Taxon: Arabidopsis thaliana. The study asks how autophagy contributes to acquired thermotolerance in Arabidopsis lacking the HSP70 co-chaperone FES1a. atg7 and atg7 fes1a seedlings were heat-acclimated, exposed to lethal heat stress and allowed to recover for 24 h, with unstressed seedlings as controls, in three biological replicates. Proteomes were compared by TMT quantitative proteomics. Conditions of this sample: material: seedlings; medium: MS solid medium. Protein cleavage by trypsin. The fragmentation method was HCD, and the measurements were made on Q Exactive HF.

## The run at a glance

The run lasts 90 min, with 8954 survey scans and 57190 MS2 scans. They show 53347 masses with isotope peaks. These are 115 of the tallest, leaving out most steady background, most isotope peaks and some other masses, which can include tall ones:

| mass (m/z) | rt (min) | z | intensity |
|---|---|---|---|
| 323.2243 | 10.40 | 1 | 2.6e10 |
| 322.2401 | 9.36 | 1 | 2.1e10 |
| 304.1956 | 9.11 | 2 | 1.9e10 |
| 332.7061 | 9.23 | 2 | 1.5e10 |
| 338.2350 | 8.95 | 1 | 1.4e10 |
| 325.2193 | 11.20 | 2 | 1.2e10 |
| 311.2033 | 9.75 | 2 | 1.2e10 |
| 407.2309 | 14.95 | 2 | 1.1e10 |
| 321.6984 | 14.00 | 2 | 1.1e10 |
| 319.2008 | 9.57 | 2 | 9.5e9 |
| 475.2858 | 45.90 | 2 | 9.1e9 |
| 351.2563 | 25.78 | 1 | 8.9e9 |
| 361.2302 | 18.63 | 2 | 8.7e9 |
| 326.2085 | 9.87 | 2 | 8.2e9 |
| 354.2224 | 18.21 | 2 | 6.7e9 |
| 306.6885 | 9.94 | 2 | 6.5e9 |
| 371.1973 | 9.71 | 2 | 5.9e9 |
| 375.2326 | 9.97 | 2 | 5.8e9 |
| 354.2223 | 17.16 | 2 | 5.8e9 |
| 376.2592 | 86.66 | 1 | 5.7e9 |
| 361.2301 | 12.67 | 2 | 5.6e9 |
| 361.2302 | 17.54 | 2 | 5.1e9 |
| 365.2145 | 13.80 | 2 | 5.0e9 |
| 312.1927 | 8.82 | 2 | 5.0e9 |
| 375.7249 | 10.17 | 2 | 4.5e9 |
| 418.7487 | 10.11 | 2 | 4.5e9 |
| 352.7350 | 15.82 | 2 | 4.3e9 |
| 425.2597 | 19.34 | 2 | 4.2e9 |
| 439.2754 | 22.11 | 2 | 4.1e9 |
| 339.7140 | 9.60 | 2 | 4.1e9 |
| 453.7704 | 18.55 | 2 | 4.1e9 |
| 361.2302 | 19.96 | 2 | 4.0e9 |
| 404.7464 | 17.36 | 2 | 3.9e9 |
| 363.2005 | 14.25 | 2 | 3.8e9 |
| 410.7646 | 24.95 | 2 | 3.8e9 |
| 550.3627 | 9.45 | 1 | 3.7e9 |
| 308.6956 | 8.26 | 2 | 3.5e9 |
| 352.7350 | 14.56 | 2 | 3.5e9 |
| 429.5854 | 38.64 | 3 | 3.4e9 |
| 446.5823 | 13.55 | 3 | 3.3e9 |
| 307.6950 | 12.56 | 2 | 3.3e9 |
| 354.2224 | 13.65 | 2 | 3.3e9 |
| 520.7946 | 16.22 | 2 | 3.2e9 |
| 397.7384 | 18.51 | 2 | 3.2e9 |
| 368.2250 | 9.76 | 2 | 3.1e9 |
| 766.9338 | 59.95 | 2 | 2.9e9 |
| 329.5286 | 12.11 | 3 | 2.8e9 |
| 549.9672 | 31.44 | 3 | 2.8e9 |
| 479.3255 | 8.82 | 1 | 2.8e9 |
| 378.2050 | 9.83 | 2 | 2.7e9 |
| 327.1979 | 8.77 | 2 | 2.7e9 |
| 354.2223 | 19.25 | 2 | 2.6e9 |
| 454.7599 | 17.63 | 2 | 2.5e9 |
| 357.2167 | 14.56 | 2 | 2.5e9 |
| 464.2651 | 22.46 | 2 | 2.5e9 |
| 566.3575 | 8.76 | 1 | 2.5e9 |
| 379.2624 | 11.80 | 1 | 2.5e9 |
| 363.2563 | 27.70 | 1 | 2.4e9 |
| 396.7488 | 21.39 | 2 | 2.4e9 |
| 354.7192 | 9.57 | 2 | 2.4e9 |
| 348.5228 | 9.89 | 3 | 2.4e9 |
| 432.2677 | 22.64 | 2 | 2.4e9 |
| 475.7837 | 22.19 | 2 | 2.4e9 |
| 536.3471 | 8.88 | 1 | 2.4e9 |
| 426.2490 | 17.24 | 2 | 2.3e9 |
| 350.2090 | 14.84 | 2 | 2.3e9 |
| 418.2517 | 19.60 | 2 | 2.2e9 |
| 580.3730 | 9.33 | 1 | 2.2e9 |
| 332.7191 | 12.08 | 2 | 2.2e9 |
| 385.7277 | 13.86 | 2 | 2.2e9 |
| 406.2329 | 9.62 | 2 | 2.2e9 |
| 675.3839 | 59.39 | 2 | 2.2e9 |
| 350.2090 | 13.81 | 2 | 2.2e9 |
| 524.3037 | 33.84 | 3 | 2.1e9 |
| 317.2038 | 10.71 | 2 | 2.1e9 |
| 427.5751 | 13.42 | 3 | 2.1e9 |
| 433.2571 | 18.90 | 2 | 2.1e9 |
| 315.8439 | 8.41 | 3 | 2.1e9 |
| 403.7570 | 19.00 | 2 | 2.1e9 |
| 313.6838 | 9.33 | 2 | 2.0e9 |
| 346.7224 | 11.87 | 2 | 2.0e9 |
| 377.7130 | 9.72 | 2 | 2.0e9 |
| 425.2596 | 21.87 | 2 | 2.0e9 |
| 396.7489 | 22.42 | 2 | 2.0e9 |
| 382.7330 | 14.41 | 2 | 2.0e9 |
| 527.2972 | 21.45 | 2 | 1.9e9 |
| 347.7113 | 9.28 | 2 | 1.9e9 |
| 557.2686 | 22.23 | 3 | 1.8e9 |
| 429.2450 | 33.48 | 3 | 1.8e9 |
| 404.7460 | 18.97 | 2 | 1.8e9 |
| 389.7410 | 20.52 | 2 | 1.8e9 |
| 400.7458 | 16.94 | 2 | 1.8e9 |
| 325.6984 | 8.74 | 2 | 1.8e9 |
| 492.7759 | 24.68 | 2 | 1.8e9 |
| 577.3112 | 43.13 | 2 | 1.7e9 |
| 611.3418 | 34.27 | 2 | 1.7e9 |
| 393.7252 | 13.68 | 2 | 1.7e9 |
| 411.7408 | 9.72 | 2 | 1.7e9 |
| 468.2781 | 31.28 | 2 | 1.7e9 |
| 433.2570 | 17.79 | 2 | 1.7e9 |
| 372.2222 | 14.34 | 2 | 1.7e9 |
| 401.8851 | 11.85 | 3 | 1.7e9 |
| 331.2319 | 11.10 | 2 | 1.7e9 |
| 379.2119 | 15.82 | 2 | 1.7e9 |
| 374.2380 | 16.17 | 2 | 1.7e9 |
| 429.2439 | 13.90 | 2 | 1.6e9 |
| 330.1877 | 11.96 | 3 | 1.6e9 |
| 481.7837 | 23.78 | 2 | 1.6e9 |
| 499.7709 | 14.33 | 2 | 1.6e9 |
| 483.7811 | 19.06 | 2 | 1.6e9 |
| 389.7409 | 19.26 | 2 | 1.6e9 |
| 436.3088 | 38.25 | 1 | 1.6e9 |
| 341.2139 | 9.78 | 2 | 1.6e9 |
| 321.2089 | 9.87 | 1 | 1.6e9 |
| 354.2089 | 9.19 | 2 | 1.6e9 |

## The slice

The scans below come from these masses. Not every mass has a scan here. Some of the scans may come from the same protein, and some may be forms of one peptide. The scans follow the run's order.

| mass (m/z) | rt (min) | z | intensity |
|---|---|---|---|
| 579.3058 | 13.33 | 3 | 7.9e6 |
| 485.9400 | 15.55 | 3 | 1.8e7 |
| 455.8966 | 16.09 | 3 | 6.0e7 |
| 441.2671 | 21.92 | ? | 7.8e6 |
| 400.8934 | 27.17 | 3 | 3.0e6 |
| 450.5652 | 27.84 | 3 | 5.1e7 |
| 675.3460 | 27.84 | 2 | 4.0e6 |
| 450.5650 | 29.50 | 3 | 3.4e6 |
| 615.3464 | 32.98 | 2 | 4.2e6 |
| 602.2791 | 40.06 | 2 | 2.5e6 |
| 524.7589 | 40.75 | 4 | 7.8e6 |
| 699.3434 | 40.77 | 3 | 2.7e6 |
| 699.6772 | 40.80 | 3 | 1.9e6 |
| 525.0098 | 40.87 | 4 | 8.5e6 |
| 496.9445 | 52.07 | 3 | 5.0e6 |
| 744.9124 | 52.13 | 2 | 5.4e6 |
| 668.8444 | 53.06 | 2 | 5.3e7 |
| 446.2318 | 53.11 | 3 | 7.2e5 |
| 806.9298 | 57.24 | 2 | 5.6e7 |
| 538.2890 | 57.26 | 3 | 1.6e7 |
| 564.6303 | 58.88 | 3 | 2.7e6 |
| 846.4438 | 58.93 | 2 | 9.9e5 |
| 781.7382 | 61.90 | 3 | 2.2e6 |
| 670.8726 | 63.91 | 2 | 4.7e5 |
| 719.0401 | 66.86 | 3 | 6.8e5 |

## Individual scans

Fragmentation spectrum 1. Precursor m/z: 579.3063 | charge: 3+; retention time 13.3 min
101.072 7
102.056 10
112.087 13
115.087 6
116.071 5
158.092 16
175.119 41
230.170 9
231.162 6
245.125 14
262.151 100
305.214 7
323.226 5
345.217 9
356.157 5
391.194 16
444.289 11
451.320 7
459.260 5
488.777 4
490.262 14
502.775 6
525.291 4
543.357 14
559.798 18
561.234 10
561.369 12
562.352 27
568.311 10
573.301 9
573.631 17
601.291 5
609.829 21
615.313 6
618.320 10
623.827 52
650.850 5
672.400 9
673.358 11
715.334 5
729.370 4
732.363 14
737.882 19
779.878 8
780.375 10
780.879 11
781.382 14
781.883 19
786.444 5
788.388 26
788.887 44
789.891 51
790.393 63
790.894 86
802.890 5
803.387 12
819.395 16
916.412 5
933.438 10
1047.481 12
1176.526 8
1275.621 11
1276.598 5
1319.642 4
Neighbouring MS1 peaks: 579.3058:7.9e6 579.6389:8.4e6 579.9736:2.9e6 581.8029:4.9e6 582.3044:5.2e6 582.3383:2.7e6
Best match: [TMTpro]-RVENNSNQVESR, 99%
Fragment assignments:
- y2, 262.151
- b8²⁺, 623.827
- y1, 175.119
- b10²⁺, 737.882
- b7²⁺, 559.798
- p-NH3³⁺, 573.631
- y3, 391.194
- y7, 819.395
- y1-NH3, 158.092
- y4, 490.262
- b2-NH3, 543.357
- y6, 732.363
- y2-NH3, 245.125
- imm. R-NH3, 112.087
- y9, 1047.481
- b9²⁺, 673.358
- y5, 618.320
- y8, 933.438
- imm. E, 102.056
- b3-NH3, 672.400
- p-H2O³⁺, 573.301
- b3²⁺, 345.217
- y10, 1176.526
- cleaved tag, 305.214
- imm. Q, 101.072
- b6²⁺, 502.775
- b8-NH3²⁺, 615.313
- b1²⁺, 231.162
- b4-NH3, 786.444
- y8-NH3, 916.412
- b5²⁺, 459.260
- y5-NH3, 601.291
- y6-NH3, 715.334
- b10-NH3²⁺, 729.370

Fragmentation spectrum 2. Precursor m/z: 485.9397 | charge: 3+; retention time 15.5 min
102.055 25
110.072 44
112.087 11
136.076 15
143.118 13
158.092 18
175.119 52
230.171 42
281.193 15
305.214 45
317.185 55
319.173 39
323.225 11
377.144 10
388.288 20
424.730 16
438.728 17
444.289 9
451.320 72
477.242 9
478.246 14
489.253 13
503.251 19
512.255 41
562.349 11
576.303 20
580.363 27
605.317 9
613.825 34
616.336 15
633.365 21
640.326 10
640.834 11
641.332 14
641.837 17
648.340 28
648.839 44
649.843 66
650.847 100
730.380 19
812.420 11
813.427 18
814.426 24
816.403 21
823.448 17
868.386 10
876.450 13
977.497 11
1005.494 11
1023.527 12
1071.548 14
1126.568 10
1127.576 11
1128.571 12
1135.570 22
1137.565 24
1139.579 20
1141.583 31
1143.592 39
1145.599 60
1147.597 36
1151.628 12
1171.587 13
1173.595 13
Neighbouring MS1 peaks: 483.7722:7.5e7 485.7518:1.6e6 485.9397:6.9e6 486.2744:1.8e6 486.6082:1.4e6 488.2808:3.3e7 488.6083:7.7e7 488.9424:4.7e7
Best match: [TMTpro]-RGDGGEEK[TMTpro], 85%
Fragment assignments:
- y1, 451.320
- b3²⁺, 317.185
- cleaved tag, 305.214
- y2, 580.363
- imm. E, 102.055
- b3, 633.365
- b7²⁺, 503.251
- b5-NH3, 730.380
- y5, 823.448
- b6²⁺, 438.728
- b3-NH3, 616.336
- b6, 876.450
- imm. R-NH3, 112.087
- a7, 977.497
- y2-H2O, 562.349
- b7, 1005.494

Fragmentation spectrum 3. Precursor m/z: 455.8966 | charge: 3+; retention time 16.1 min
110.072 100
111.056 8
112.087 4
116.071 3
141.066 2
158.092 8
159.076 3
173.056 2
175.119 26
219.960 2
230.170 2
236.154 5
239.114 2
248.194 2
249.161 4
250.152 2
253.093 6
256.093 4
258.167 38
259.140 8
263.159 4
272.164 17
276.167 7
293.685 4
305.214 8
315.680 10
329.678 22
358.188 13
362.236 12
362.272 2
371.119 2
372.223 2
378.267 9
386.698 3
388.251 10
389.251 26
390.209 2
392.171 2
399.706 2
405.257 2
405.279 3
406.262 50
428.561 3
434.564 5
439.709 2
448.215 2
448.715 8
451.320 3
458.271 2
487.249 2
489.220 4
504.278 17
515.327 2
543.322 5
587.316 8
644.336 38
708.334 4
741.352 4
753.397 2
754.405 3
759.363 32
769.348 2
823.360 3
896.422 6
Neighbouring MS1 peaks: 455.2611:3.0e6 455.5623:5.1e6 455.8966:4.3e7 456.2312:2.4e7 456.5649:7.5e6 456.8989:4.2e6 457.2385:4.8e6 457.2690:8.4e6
Best match: [TMTpro]-THDGM[Oxidation]DLTR, 99%
Fragment assignments:
- imm. H, 110.072
- b1, 406.262
- y6-CH4SO, 644.336
- y7-CH4SO, 759.363
- y3, 389.251
- y1, 175.119
- b3²⁺, 329.678
- b2²⁺, 272.164
- y4, 504.278
- b4²⁺, 358.188
- a1, 378.267
- cleaved tag, 305.214
- y2-NH3, 259.140
- y1-NH3, 158.092
- y5-CH4SO, 587.316
- y2, 276.167
- internal HD, 253.093
- y8-CH4SO, 896.422
- p-CH4SO³⁺, 434.564
- b2, 543.322
- imm. R-NH3, 112.087
- y6, 708.334
- b6²⁺, 489.220
- b2-H2O²⁺, 263.159
- y7, 823.360
- y3-NH3, 372.223
- a2, 515.327
- internal DG, 173.056
- y4-NH3, 487.249

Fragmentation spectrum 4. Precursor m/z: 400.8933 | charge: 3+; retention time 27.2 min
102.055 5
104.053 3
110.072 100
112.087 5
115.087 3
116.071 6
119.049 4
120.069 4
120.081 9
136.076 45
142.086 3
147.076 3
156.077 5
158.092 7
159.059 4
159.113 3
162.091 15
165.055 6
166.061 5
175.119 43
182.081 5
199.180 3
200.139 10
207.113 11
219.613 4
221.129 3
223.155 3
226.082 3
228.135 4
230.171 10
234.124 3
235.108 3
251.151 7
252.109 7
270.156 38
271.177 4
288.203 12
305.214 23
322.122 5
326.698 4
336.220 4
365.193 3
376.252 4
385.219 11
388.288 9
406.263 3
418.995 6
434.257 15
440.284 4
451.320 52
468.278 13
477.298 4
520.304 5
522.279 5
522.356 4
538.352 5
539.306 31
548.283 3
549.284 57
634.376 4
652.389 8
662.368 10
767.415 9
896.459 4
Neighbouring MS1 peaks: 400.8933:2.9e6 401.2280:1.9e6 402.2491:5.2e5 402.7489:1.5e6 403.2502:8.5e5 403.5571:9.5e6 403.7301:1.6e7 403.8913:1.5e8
Best match: [TMTpro]-EDLHNIR, 80%
Fragment assignments:
- imm. H, 110.072
- b2, 549.284
- y1, 175.119
- y4²⁺, 270.156
- y4, 539.306
- cleaved tag, 305.214
- b1, 434.257
- y2, 288.203
- y3-NH3, 385.219
- b3, 662.368
- internal NI-CO, 200.139
- y6, 767.415
- y5, 652.389
- internal LH, 251.151
- internal HN, 252.109
- y1-NH3, 158.092
- imm. E, 102.055
- imm. R-NH3, 112.087
- y4-NH3, 522.279
- internal NI, 228.135
- a3, 634.376
- y5²⁺, 326.698
- y2-NH3, 271.177
- internal LHN, 365.193
- internal LH-CO, 223.155
- a1, 406.263

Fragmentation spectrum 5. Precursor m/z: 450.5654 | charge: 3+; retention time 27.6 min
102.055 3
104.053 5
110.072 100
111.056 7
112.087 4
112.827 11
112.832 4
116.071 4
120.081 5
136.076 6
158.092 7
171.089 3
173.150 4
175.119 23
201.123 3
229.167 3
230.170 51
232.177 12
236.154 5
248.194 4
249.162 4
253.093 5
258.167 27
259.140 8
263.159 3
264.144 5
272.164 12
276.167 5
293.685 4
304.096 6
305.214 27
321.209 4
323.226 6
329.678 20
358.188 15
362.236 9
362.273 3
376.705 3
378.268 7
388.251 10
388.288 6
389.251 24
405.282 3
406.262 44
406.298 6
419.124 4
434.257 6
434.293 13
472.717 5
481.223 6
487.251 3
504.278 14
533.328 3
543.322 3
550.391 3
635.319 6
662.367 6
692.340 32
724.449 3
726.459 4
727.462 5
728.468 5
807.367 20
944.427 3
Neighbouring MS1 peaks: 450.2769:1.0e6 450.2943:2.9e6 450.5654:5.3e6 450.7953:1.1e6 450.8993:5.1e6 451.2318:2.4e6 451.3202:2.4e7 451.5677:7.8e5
Compared with scan 3, the neutral mass is about 15.99 Da lighter. Shared peaks include that scan's b2, b2²⁺, b3²⁺, b4²⁺, y1, y2, y3 and y4. Moved by the same mass, divided by the ion's charge: that scan's b6²⁺ to 481.223, y6 to 692.340, y7 to 807.367.
Best match: [TMTpro]-THDGMDLTR, 99%
Fragment assignments:
- imm. H, 110.072
- b1, 406.262
- y6, 692.340
- cleaved tag, 305.214
- y3, 389.251
- y1, 175.119
- y7, 807.367
- b3²⁺, 329.678
- b4²⁺, 358.188
- y4, 504.278
- b2²⁺, 272.164
- y2-NH3, 259.140
- y1-NH3, 158.092
- a1, 378.268
- b6²⁺, 481.223
- y5, 635.319
- internal DGM, 304.096
- imm. M, 104.053
- internal HD, 253.093
- y8²⁺, 472.717
- y2, 276.167
- imm. R-NH3, 112.087
- internal DGMD, 419.124
- y8, 944.427
- b2-H2O²⁺, 263.159
- b2, 543.322
- y4-NH3, 487.251

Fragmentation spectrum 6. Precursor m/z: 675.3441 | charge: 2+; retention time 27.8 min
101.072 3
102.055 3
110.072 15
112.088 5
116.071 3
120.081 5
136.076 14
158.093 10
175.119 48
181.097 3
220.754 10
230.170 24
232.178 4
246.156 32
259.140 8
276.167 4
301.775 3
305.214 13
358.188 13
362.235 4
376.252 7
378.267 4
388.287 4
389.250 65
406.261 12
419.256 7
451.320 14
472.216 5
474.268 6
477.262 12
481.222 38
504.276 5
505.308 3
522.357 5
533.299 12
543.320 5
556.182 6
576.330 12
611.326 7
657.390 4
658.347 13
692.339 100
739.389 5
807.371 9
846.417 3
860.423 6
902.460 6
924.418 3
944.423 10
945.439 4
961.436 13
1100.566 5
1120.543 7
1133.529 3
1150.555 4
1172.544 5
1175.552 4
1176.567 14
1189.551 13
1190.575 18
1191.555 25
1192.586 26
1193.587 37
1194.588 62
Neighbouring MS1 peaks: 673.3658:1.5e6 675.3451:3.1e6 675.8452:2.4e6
Same neutral mass as scan 5, in a different charge state and at about the same time. The peaks in common include scan 5's b6²⁺, y1, y2, y3, y4, y6, y7 and y8.
Best match: [TMTpro]-THDGMDLTR, 99%
Fragment assignments:
- y6, 692.339
- y3, 389.250
- y1, 175.119
- b6²⁺, 481.222
- imm. H, 110.072
- cleaved tag, 305.214
- b4²⁺, 358.188
- b6, 961.436
- b3, 658.347
- b1, 406.261
- y8, 944.423
- y1-NH3, 158.093
- y7, 807.371
- y2-NH3, 259.140
- imm. R-NH3, 112.088
- b2, 543.320
- y4, 504.276
- b6-H2O²⁺, 472.216
- y2, 276.167
- a1, 378.267
- b5, 846.417

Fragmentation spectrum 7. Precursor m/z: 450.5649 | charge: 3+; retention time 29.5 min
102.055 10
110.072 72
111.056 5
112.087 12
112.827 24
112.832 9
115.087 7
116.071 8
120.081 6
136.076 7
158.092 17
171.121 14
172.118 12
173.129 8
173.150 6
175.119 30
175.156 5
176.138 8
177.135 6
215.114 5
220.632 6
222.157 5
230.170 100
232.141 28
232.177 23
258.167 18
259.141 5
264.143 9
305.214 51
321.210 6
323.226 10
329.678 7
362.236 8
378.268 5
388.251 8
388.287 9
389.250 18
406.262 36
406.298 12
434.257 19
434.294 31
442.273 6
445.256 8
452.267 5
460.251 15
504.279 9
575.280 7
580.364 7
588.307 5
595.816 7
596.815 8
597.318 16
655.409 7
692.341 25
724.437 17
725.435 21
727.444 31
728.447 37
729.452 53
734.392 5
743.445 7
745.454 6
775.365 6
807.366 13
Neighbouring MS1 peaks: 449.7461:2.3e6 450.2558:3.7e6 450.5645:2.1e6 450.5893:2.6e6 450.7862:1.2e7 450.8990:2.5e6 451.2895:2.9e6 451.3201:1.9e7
The same neutral mass as scan 6, in a different charge state, but 2 min later. Recurring here: that scan's b1, y1, y3, y4, y6 and y7.
Best match: [TMTpro]-THDGMDLTR, 99%
Fragment assignments:
- imm. H, 110.072
- cleaved tag, 305.214
- b1, 406.262
- y1, 175.119
- y6, 692.341
- y3, 389.250
- y1-NH3, 158.092
- y7, 807.366
- imm. R-NH3, 112.087
- y4, 504.279
- b3²⁺, 329.678
- a1, 378.268
- y2-NH3, 259.141

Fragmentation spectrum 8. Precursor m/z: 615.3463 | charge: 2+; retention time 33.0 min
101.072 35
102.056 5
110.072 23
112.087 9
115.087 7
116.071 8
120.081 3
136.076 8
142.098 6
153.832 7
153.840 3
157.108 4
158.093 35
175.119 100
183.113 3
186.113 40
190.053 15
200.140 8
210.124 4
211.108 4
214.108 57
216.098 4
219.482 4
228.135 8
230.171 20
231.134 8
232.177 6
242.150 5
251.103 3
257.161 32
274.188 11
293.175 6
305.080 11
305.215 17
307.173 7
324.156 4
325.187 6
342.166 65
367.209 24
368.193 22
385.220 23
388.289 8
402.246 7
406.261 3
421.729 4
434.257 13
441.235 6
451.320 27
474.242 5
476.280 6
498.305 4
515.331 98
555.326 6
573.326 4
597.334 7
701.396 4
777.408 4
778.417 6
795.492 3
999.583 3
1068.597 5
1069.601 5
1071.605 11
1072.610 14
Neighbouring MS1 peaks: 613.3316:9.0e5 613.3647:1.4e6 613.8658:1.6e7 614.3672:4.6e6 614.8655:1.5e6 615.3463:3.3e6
Best match: no confident match

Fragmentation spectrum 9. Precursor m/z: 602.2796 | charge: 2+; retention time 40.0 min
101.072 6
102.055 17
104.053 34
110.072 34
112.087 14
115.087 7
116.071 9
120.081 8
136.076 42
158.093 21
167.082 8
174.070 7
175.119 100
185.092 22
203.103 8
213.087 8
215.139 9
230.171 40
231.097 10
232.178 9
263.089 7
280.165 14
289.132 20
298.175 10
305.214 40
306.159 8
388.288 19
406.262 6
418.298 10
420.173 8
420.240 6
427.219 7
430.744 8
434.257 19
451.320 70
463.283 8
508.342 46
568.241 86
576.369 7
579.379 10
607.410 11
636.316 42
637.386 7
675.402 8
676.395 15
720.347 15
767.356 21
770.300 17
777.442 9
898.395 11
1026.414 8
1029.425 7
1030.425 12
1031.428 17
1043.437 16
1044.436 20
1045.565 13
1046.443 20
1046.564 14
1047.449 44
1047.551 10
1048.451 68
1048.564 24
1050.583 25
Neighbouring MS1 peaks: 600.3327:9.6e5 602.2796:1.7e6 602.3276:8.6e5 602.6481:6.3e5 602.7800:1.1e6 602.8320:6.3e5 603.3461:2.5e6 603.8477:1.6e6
Best match: [TMTpro]-ESDMMMR, 98%
Fragment assignments:
- y1, 175.119
- y4, 568.241
- b3, 636.316
- cleaved tag, 305.214
- imm. M, 104.053
- y1-NH3, 158.093
- b4, 767.356
- y2-NH3, 289.132
- b1, 434.257
- imm. E, 102.055
- y6, 770.300
- imm. R-NH3, 112.087
- b5, 898.395
- y3-NH3, 420.173
- y2, 306.159
- a1, 406.262

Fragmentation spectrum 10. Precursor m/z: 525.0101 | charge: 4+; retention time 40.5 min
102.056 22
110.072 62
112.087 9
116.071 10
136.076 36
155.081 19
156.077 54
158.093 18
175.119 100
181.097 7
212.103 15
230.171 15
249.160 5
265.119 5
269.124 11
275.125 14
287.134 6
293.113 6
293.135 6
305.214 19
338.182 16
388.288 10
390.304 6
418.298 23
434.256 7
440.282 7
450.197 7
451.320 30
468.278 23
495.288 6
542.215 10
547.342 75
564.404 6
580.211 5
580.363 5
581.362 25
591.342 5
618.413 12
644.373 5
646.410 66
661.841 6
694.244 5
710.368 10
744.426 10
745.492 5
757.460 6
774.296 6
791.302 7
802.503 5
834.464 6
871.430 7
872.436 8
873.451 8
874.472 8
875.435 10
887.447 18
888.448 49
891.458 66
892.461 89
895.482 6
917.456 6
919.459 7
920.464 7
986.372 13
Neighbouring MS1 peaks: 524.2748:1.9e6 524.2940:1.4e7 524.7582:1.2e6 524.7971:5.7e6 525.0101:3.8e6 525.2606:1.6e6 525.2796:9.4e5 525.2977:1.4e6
Best match: [TMTpro]-LEVVGPGGPPDGHGDDHH with an M+1 precursor, 99%
Fragment assignments:
- b2, 547.342
- b3, 646.410
- imm. H, 110.072
- y1, 156.077
- b1, 418.298
- imm. E, 102.056
- cleaved tag, 305.214
- internal GPG, 212.103
- y2-H2O, 275.125
- y9, 986.372
- a3, 618.413
- internal GPGG, 269.124
- y10²⁺, 542.215
- y2, 293.135
- a1, 390.304
- y7, 774.296
- b5, 802.503
- y5, 580.211

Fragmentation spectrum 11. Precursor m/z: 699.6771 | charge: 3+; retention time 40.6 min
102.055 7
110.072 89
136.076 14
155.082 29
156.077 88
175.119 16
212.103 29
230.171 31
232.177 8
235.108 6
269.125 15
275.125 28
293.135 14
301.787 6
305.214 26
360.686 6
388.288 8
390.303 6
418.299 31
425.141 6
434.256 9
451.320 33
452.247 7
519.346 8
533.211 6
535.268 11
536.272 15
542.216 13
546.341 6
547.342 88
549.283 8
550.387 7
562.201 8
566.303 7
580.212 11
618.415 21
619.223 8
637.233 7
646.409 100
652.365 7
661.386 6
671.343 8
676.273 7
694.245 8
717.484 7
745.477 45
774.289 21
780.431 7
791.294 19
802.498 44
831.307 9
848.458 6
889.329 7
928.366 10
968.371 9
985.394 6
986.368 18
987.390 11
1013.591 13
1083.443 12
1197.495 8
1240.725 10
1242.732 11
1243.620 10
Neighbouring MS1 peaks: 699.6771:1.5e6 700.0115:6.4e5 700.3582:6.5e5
Best match: [TMTpro]-LEVVGPGGPPDGHGDDHH with an M+1 precursor, 99%
Fragment assignments:
- b3, 646.409
- imm. H, 110.072
- y1, 156.077
- b2, 547.342
- b4, 745.477
- b5, 802.498
- b1, 418.299
- internal GP, 155.082
- internal GPG, 212.103
- y2-H2O, 275.125
- cleaved tag, 305.214
- a3, 618.415
- y7, 774.289
- y9, 986.368
- internal GPGG, 269.125
- y2, 293.135
- y10²⁺, 542.216
- b8, 1013.591
- y5, 580.212
- a2, 519.346
- y5-H2O, 562.201
- y14²⁺, 676.273
- a4, 717.484
- imm. E, 102.055
- y10-H2O²⁺, 533.211
- internal HGDD, 425.141
- a1, 390.303

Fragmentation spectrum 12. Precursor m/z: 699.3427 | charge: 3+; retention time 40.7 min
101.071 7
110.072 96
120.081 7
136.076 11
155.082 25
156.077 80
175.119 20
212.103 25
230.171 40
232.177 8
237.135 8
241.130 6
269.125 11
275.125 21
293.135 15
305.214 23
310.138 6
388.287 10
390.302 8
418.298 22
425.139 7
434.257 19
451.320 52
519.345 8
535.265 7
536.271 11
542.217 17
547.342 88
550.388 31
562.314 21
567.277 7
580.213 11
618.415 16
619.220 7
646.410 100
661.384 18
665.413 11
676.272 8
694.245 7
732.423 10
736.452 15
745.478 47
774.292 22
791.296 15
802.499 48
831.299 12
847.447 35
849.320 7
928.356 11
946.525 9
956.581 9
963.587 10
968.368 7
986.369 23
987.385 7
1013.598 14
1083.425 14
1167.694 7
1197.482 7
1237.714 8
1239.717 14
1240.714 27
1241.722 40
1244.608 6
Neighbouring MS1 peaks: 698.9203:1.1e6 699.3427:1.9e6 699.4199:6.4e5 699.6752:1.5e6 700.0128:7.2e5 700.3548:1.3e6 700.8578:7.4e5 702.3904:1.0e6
Best match: [TMTpro]-LEVVGPGGPPDGHGDDHH, 99%
Fragment assignments:
- b3, 646.410
- imm. H, 110.072
- b2, 547.342
- y1, 156.077
- b5, 802.499
- b4, 745.478
- internal GPG, 212.103
- internal GP, 155.082
- y9, 986.369
- cleaved tag, 305.214
- b1, 418.298
- y7, 774.292
- y2-H2O, 275.125
- y10²⁺, 542.217
- a3, 618.415
- y2, 293.135
- b8, 1013.598
- y10, 1083.425
- internal GPGG, 269.125
- y5, 580.213
- b7, 956.581
- a1, 390.302
- y14²⁺, 676.272
- a2, 519.345
- internal HGDD, 425.139
- y9-H2O, 968.368
- internal PPD, 310.138

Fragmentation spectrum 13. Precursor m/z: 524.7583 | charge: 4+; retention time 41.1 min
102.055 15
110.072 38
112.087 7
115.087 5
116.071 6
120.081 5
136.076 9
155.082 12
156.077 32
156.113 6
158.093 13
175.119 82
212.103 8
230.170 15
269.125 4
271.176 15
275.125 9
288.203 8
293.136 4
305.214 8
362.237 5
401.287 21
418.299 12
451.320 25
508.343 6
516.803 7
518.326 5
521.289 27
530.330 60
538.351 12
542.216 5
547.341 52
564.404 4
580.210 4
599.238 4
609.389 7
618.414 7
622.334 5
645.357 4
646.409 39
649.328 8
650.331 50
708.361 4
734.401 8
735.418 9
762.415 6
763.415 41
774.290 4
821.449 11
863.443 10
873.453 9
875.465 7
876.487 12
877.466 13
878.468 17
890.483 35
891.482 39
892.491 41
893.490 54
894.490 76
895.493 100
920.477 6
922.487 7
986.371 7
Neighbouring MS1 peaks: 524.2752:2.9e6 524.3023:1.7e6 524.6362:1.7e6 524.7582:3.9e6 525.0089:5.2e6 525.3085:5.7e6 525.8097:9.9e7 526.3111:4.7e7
Same neutral mass as scan 12, at another charge and at about the same time. The peaks in common include scan 12's b2, b3, y1, y2, y5, y7, y9 and y10²⁺.
Best match: [TMTpro]-LEVVGPGGPPDGHGDDHH, 99%
Fragment assignments:
- b2, 547.341
- b3, 646.409
- imm. H, 110.072
- y1, 156.077
- imm. E, 102.055
- b1, 418.299
- y2-H2O, 275.125
- cleaved tag, 305.214
- y9, 986.371
- a3, 618.414
- y10²⁺, 542.216
- y12²⁺, 599.238
- y7, 774.290
- y5, 580.210
- y2, 293.136

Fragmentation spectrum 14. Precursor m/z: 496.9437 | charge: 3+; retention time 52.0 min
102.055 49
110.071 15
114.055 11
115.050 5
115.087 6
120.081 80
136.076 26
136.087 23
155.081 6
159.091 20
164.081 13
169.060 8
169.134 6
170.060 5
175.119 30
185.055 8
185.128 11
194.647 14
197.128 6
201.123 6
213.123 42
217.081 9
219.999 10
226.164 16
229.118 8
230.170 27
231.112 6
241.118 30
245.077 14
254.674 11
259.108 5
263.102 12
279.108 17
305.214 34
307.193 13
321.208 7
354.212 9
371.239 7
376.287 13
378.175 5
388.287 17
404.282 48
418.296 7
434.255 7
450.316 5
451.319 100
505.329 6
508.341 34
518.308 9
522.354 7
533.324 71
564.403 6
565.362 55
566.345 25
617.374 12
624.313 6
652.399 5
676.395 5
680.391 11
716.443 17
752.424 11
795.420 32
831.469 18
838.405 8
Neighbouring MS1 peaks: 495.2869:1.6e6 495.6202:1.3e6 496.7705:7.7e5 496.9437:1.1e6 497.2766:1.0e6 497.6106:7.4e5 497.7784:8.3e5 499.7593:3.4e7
Best match: [TMTpro]-VEFDEGGK[TMTpro], 99%
Fragment assignments:
- y1, 451.319
- imm. F, 120.081
- b2, 533.324
- y3, 565.362
- imm. E, 102.055
- b1, 404.282
- cleaved tag, 305.214
- y2, 508.341
- b4, 795.420
- y1²⁺, 226.164
- internal DE, 245.077
- a1, 376.287
- internal FD, 263.102
- y2²⁺, 254.674
- b3, 680.391
- internal DE-CO, 217.081
- a2, 505.329
- internal GG, 115.050
- a3, 652.399
- y4-H2O, 676.395

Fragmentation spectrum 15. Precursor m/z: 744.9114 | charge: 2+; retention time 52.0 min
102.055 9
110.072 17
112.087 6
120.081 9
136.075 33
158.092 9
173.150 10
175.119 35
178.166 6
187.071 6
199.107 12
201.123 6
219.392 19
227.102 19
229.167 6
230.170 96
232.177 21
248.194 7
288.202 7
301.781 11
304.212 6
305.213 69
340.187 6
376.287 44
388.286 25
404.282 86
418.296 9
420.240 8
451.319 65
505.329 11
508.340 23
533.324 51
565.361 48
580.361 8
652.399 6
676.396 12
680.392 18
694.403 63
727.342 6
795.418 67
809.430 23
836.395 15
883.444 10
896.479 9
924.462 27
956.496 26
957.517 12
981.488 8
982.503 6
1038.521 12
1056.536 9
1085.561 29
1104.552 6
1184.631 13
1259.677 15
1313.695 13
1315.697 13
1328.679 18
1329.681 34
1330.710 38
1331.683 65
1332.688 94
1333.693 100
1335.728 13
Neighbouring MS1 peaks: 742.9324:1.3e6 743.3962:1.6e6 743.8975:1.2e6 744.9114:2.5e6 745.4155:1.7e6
Same neutral mass as scan 14, in a different charge state and at about the same time. The peaks in common include that scan's b1, b2, b3, b4, y1, y2 and y3.
Best match: [TMTpro]-VEFDEGGK[TMTpro], 99%
Fragment assignments:
- b1, 404.282
- cleaved tag, 305.213
- b4, 795.418
- y1, 451.319
- y4, 694.403
- b2, 533.324
- y3, 565.361
- a1, 376.287
- b5, 924.462
- y6, 956.496
- y2, 508.340
- y5, 809.430
- b3, 680.392
- y4-H2O, 676.396
- a2, 505.329
- imm. E, 102.055
- imm. F, 120.081
- b6, 981.488
- a3, 652.399

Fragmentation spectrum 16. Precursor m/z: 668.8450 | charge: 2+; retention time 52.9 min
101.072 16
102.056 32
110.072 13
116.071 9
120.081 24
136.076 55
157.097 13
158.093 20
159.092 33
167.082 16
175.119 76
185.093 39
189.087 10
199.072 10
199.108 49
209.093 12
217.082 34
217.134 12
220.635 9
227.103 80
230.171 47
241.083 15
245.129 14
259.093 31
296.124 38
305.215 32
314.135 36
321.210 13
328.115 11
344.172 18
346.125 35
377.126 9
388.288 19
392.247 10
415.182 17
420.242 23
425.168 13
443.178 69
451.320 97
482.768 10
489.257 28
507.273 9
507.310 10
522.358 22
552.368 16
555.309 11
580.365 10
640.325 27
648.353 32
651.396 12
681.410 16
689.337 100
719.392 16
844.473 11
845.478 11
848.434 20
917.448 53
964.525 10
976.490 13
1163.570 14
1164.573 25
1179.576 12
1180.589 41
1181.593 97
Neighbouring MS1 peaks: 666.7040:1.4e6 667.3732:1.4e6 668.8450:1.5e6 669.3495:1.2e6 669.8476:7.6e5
Best match: [TMTpro]-DLDAEQWR, 99%
Fragment assignments:
- y5, 689.337
- y1, 175.119
- y7, 917.448
- imm. W, 159.092
- b3, 648.353
- cleaved tag, 305.215
- imm. E, 102.056
- y3, 489.257
- b1, 420.242
- y1-NH3, 158.093
- b5, 848.434
- y2-NH3, 344.172
- b4, 719.392
- imm. Q, 101.072
- b6, 976.490
- a1, 392.247

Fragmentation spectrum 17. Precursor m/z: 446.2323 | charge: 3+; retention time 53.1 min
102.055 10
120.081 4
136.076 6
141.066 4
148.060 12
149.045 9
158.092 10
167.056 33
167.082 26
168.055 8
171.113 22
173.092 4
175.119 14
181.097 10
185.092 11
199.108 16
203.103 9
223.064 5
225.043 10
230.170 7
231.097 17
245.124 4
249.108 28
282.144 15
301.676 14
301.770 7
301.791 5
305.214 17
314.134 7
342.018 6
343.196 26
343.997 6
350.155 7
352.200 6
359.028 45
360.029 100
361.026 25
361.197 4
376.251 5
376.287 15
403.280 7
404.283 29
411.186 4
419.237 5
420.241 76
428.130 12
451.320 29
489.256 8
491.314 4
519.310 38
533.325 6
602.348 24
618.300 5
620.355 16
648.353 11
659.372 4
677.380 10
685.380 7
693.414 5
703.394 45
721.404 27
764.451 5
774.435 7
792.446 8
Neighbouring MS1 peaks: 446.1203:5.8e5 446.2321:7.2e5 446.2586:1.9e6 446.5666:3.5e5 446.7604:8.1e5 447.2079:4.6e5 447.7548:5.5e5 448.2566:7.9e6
Same neutral mass as scan 16, at another charge and at about the same time. The peaks in common include scan 16's b1, b3, y1 and y3.
Best match: [TMTpro]-DLDAEQWR, 99%
Fragment assignments:
- b1, 420.241
- cleaved tag, 305.214
- a3, 620.355
- y1, 175.119
- b3, 648.353
- y1-NH3, 158.092
- imm. E, 102.055
- y3, 489.256
- b2, 533.325
- y4, 618.300
- y2, 361.197

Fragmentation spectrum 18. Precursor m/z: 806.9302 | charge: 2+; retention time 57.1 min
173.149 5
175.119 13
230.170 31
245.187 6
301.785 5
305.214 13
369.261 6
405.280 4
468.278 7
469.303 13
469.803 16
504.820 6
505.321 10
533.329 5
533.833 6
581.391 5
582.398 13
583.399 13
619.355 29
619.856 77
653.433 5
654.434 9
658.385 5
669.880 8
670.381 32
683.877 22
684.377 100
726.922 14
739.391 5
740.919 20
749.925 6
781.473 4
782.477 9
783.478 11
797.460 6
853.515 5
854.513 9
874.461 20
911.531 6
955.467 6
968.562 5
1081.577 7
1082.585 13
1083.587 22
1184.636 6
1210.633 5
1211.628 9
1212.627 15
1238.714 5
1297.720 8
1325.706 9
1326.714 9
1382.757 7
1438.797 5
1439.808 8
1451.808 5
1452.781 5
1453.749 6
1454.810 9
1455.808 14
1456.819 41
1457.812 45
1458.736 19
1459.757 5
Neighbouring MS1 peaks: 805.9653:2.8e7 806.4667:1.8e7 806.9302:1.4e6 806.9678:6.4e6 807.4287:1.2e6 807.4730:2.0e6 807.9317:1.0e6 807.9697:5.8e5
Best match: [TMTpro]-YVGDSELQLER, 90%
Fragment assignments:
- y7, 874.461
- y1, 175.119
- cleaved tag, 305.214
- b1, 468.278
- b6, 955.467
- b4, 739.391
- y5, 658.385

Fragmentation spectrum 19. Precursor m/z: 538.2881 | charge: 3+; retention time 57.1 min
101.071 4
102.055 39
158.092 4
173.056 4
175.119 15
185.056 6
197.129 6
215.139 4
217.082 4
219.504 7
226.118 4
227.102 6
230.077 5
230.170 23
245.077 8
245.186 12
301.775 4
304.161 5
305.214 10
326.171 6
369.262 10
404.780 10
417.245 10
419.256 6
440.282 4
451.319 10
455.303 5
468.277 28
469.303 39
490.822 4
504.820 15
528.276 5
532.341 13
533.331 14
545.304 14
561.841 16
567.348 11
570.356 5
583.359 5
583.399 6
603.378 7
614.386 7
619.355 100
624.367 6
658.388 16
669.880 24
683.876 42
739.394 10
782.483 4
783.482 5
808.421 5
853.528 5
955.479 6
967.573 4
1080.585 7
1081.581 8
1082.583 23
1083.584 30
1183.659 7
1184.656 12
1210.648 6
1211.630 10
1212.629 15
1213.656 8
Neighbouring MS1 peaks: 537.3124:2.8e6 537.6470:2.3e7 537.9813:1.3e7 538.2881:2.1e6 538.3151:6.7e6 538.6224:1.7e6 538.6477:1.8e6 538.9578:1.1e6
The same neutral mass as scan 18, in a different charge state and at about the same time. Shared peaks include that scan's b1, b4, y1 and y5.
Best match: [TMTpro]-YVGDSELQLER, 99%
Fragment assignments:
- imm. E, 102.055
- b1, 468.277
- y5, 658.388
- y1, 175.119
- y4, 545.304
- b2, 567.348
- b4, 739.394
- y3, 417.245
- cleaved tag, 305.214
- b3, 624.367
- y2, 304.161
- b5-H2O, 808.421
- y4-NH3, 528.276
- a1, 440.282
- imm. Q, 101.071
- y1-NH3, 158.092

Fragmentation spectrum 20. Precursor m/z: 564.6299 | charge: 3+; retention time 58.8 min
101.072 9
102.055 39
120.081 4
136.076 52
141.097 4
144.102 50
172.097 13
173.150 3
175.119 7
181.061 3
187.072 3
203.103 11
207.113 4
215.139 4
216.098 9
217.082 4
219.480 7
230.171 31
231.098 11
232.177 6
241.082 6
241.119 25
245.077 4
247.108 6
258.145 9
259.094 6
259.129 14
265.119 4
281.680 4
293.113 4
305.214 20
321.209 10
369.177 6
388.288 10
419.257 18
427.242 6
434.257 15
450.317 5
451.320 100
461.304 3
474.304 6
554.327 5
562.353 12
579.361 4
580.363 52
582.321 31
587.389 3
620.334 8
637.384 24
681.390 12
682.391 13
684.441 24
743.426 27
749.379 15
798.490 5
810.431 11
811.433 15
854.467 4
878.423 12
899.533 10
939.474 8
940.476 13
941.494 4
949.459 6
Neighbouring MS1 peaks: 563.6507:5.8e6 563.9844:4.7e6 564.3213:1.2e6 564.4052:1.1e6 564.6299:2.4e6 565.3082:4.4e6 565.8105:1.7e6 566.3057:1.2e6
Best match: [TMTpro]-EWEEAYEK[TMTpro], 98%
Fragment assignments:
- y1, 451.320
- y2, 580.363
- imm. Y, 136.076
- imm. E, 102.055
- y3, 743.426
- cleaved tag, 305.214
- b3, 749.379
- b1, 434.257
- y2-H2O, 562.353
- b4, 878.423
- b2, 620.334
- b5, 949.459
- y2-H2O²⁺, 281.680

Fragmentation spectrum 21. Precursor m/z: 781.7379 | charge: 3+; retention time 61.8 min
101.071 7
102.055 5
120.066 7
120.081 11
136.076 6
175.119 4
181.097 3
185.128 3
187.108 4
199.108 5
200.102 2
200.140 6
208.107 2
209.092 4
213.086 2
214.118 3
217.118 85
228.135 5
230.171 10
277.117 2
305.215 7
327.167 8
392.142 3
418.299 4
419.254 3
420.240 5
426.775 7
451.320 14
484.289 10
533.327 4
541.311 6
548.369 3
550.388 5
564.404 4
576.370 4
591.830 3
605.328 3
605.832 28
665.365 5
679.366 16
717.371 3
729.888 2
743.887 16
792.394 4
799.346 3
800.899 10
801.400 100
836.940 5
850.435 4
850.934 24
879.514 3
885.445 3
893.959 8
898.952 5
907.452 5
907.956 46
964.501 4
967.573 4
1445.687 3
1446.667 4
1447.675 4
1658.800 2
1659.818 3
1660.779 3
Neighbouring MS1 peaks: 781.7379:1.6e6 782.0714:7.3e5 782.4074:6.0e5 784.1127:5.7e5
Best match: [TMTpro]-K[TMTpro]DDNEFEDVNIAQPT, 99%
Fragment assignments:
- b8²⁺, 801.400
- y2, 217.118
- b10²⁺, 907.956
- b5²⁺, 605.832
- b9²⁺, 850.934
- b7²⁺, 743.887
- b6²⁺, 679.366
- imm. F, 120.081
- b3²⁺, 484.289
- y3-H2O, 327.167
- cleaved tag, 305.215
- b2²⁺, 426.775
- y1, 120.066
- imm. Q, 101.071
- b4²⁺, 541.311
- internal NI-CO, 200.140
- y2-H2O, 199.108
- internal NI, 228.135
- y1-H2O, 102.055
- b10-H2O²⁺, 898.952
- b11²⁺, 964.501
- b8-H2O²⁺, 792.394
- b3, 967.573
- internal FED, 392.142
- internal IA, 185.128
- internal VN, 214.118
- internal EF, 277.117
- internal AQ, 200.102

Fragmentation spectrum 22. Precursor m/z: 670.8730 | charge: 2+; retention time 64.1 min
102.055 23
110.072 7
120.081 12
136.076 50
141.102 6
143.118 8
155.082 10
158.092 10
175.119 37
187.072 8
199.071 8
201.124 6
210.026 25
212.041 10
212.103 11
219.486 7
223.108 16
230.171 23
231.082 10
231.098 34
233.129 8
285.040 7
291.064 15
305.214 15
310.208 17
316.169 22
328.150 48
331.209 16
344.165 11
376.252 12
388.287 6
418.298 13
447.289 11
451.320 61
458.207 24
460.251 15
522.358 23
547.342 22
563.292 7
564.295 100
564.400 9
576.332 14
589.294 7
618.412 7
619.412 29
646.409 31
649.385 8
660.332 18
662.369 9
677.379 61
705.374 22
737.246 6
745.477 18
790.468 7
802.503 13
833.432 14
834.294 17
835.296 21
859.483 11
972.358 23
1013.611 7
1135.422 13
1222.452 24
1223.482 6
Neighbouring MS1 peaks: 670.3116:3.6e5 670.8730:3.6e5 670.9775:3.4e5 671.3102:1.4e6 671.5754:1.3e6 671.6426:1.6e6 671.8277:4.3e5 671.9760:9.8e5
Relative to scan 13, this peptide measures about 755.27 Da lighter. The peaks in common include scan 13's b1, b2 and b3. Shifted by that mass: that scan's y9 to 231.098 (y2 here).
Best match: [TMTpro]-LEVVGPGGPPD, 99%
Fragment assignments:
- y3, 328.150
- y2, 231.098
- b3, 646.409
- imm. E, 102.055
- b2, 547.342
- b4, 745.477
- cleaved tag, 305.214
- b5, 802.503
- b1, 418.298
- a3, 618.412

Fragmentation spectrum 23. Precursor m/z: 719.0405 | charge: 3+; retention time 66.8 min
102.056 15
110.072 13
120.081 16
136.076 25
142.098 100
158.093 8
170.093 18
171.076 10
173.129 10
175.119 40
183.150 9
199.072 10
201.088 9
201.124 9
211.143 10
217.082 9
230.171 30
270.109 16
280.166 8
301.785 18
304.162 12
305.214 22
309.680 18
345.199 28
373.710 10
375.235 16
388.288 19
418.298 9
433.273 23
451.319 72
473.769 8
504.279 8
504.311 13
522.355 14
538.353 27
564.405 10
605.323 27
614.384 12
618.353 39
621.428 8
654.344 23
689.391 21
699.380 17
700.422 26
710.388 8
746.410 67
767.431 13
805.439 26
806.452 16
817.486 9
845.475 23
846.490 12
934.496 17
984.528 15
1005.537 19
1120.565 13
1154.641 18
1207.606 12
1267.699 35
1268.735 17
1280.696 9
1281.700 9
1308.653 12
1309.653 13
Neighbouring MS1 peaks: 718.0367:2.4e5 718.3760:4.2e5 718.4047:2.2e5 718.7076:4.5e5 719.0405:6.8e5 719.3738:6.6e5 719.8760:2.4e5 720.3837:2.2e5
Best match: [TMTpro]-QANAGVTSDAESITESLR with an M+2 precursor, 99%
Fragment assignments:
- b5, 746.410
- y1, 175.119
- b3, 618.353
- y5, 605.323
- y7, 805.439
- b1, 433.273
- b6, 845.475
- cleaved tag, 305.214
- b4, 689.391
- y8, 934.496
- y3, 375.235
- imm. E, 102.056
- y10, 1120.565
- b2, 504.311
- a6, 817.486
- y4, 504.279
- y1-NH3, 158.093

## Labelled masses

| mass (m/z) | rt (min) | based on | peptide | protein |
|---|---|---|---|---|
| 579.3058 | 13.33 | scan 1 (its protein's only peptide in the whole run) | [TMTpro]-RVENNSNQVESR | ML5 (rests on one peptide) |
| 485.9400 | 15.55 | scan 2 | [TMTpro]-RGDGGEEK[TMTpro] | Sec20 C-terminal domain-containing protein (Q9LK13) |
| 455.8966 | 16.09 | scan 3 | [TMTpro]-THDGM[Oxidation]DLTR | GDI2 |
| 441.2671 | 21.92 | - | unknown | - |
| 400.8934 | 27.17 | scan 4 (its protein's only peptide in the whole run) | [TMTpro]-EDLHNIR (uncertain) | ATG2, if the peptide is right (rests on one peptide) |
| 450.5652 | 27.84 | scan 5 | [TMTpro]-THDGMDLTR | GDI2 |
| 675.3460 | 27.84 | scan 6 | [TMTpro]-THDGMDLTR | GDI2 |
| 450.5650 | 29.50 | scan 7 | [TMTpro]-THDGMDLTR | GDI2 |
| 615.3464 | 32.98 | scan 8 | unknown | - |
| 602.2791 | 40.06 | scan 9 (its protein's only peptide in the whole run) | [TMTpro]-ESDMMMR | SLY1 (rests on one peptide) |
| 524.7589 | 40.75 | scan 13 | [TMTpro]-LEVVGPGGPPDGHGDDHH | COX5B-2 |
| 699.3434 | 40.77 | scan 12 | [TMTpro]-LEVVGPGGPPDGHGDDHH | COX5B-2 |
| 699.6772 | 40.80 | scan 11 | [TMTpro]-LEVVGPGGPPDGHGDDHH with an M+1 precursor | COX5B-2 |
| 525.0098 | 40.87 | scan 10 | [TMTpro]-LEVVGPGGPPDGHGDDHH with an M+1 precursor | COX5B-2 |
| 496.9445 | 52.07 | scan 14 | [TMTpro]-VEFDEGGK[TMTpro] | GDI2 |
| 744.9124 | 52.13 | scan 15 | [TMTpro]-VEFDEGGK[TMTpro] | GDI2 |
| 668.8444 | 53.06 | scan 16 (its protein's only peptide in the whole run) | [TMTpro]-DLDAEQWR | XTH4 (rests on one peptide) |
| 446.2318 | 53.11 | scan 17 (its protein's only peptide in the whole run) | [TMTpro]-DLDAEQWR | XTH4 (rests on one peptide) |
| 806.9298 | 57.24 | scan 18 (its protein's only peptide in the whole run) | [TMTpro]-YVGDSELQLER | TUBB7 (rests on one peptide) |
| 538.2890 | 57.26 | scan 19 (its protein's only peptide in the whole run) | [TMTpro]-YVGDSELQLER | TUBB7 (rests on one peptide) |
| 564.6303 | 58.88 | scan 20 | [TMTpro]-EWEEAYEK[TMTpro] | Sec20 C-terminal domain-containing protein (Q9LK13) |
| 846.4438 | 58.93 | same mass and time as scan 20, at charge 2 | [TMTpro]-EWEEAYEK[TMTpro] | Sec20 C-terminal domain-containing protein (Q9LK13) |
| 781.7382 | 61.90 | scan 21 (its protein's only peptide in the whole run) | [TMTpro]-K[TMTpro]DDNEFEDVNIAQPT | Ubiquitin-like domain-containing protein (A0A5S9YEY4) (rests on one peptide) |
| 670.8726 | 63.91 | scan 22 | [TMTpro]-LEVVGPGGPPD | COX5B-2 (or a close relative) |
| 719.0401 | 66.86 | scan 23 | [TMTpro]-QANAGVTSDAESITESLR with an M+2 precursor | Sec20 C-terminal domain-containing protein (Q9LK13) |

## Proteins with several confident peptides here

- Scans 2, 20 and 23: 3 peptides of Sec20 C-terminal domain-containing protein (Q9LK13). These scans cover residues 51-58, 74-81 and 176-193 of its 330 residues.
- Scans 3, 5, 6, 7, 14 and 15: 2 peptides of Guanosine nucleotide diphosphate dissociation inhibitor 2 (GDI2, O24653). These scans cover residues 156-164 and 258-265 of its 444 residues.
- Scans 10, 11, 12, 13 and 22: 2 peptides of Cytochrome c oxidase subunit 5b-2, mitochondrial (COX5B-2, Q9SSB8). These scans cover residues 154-171 of its 171 residues. 1 of the peptides could also come from a close relative.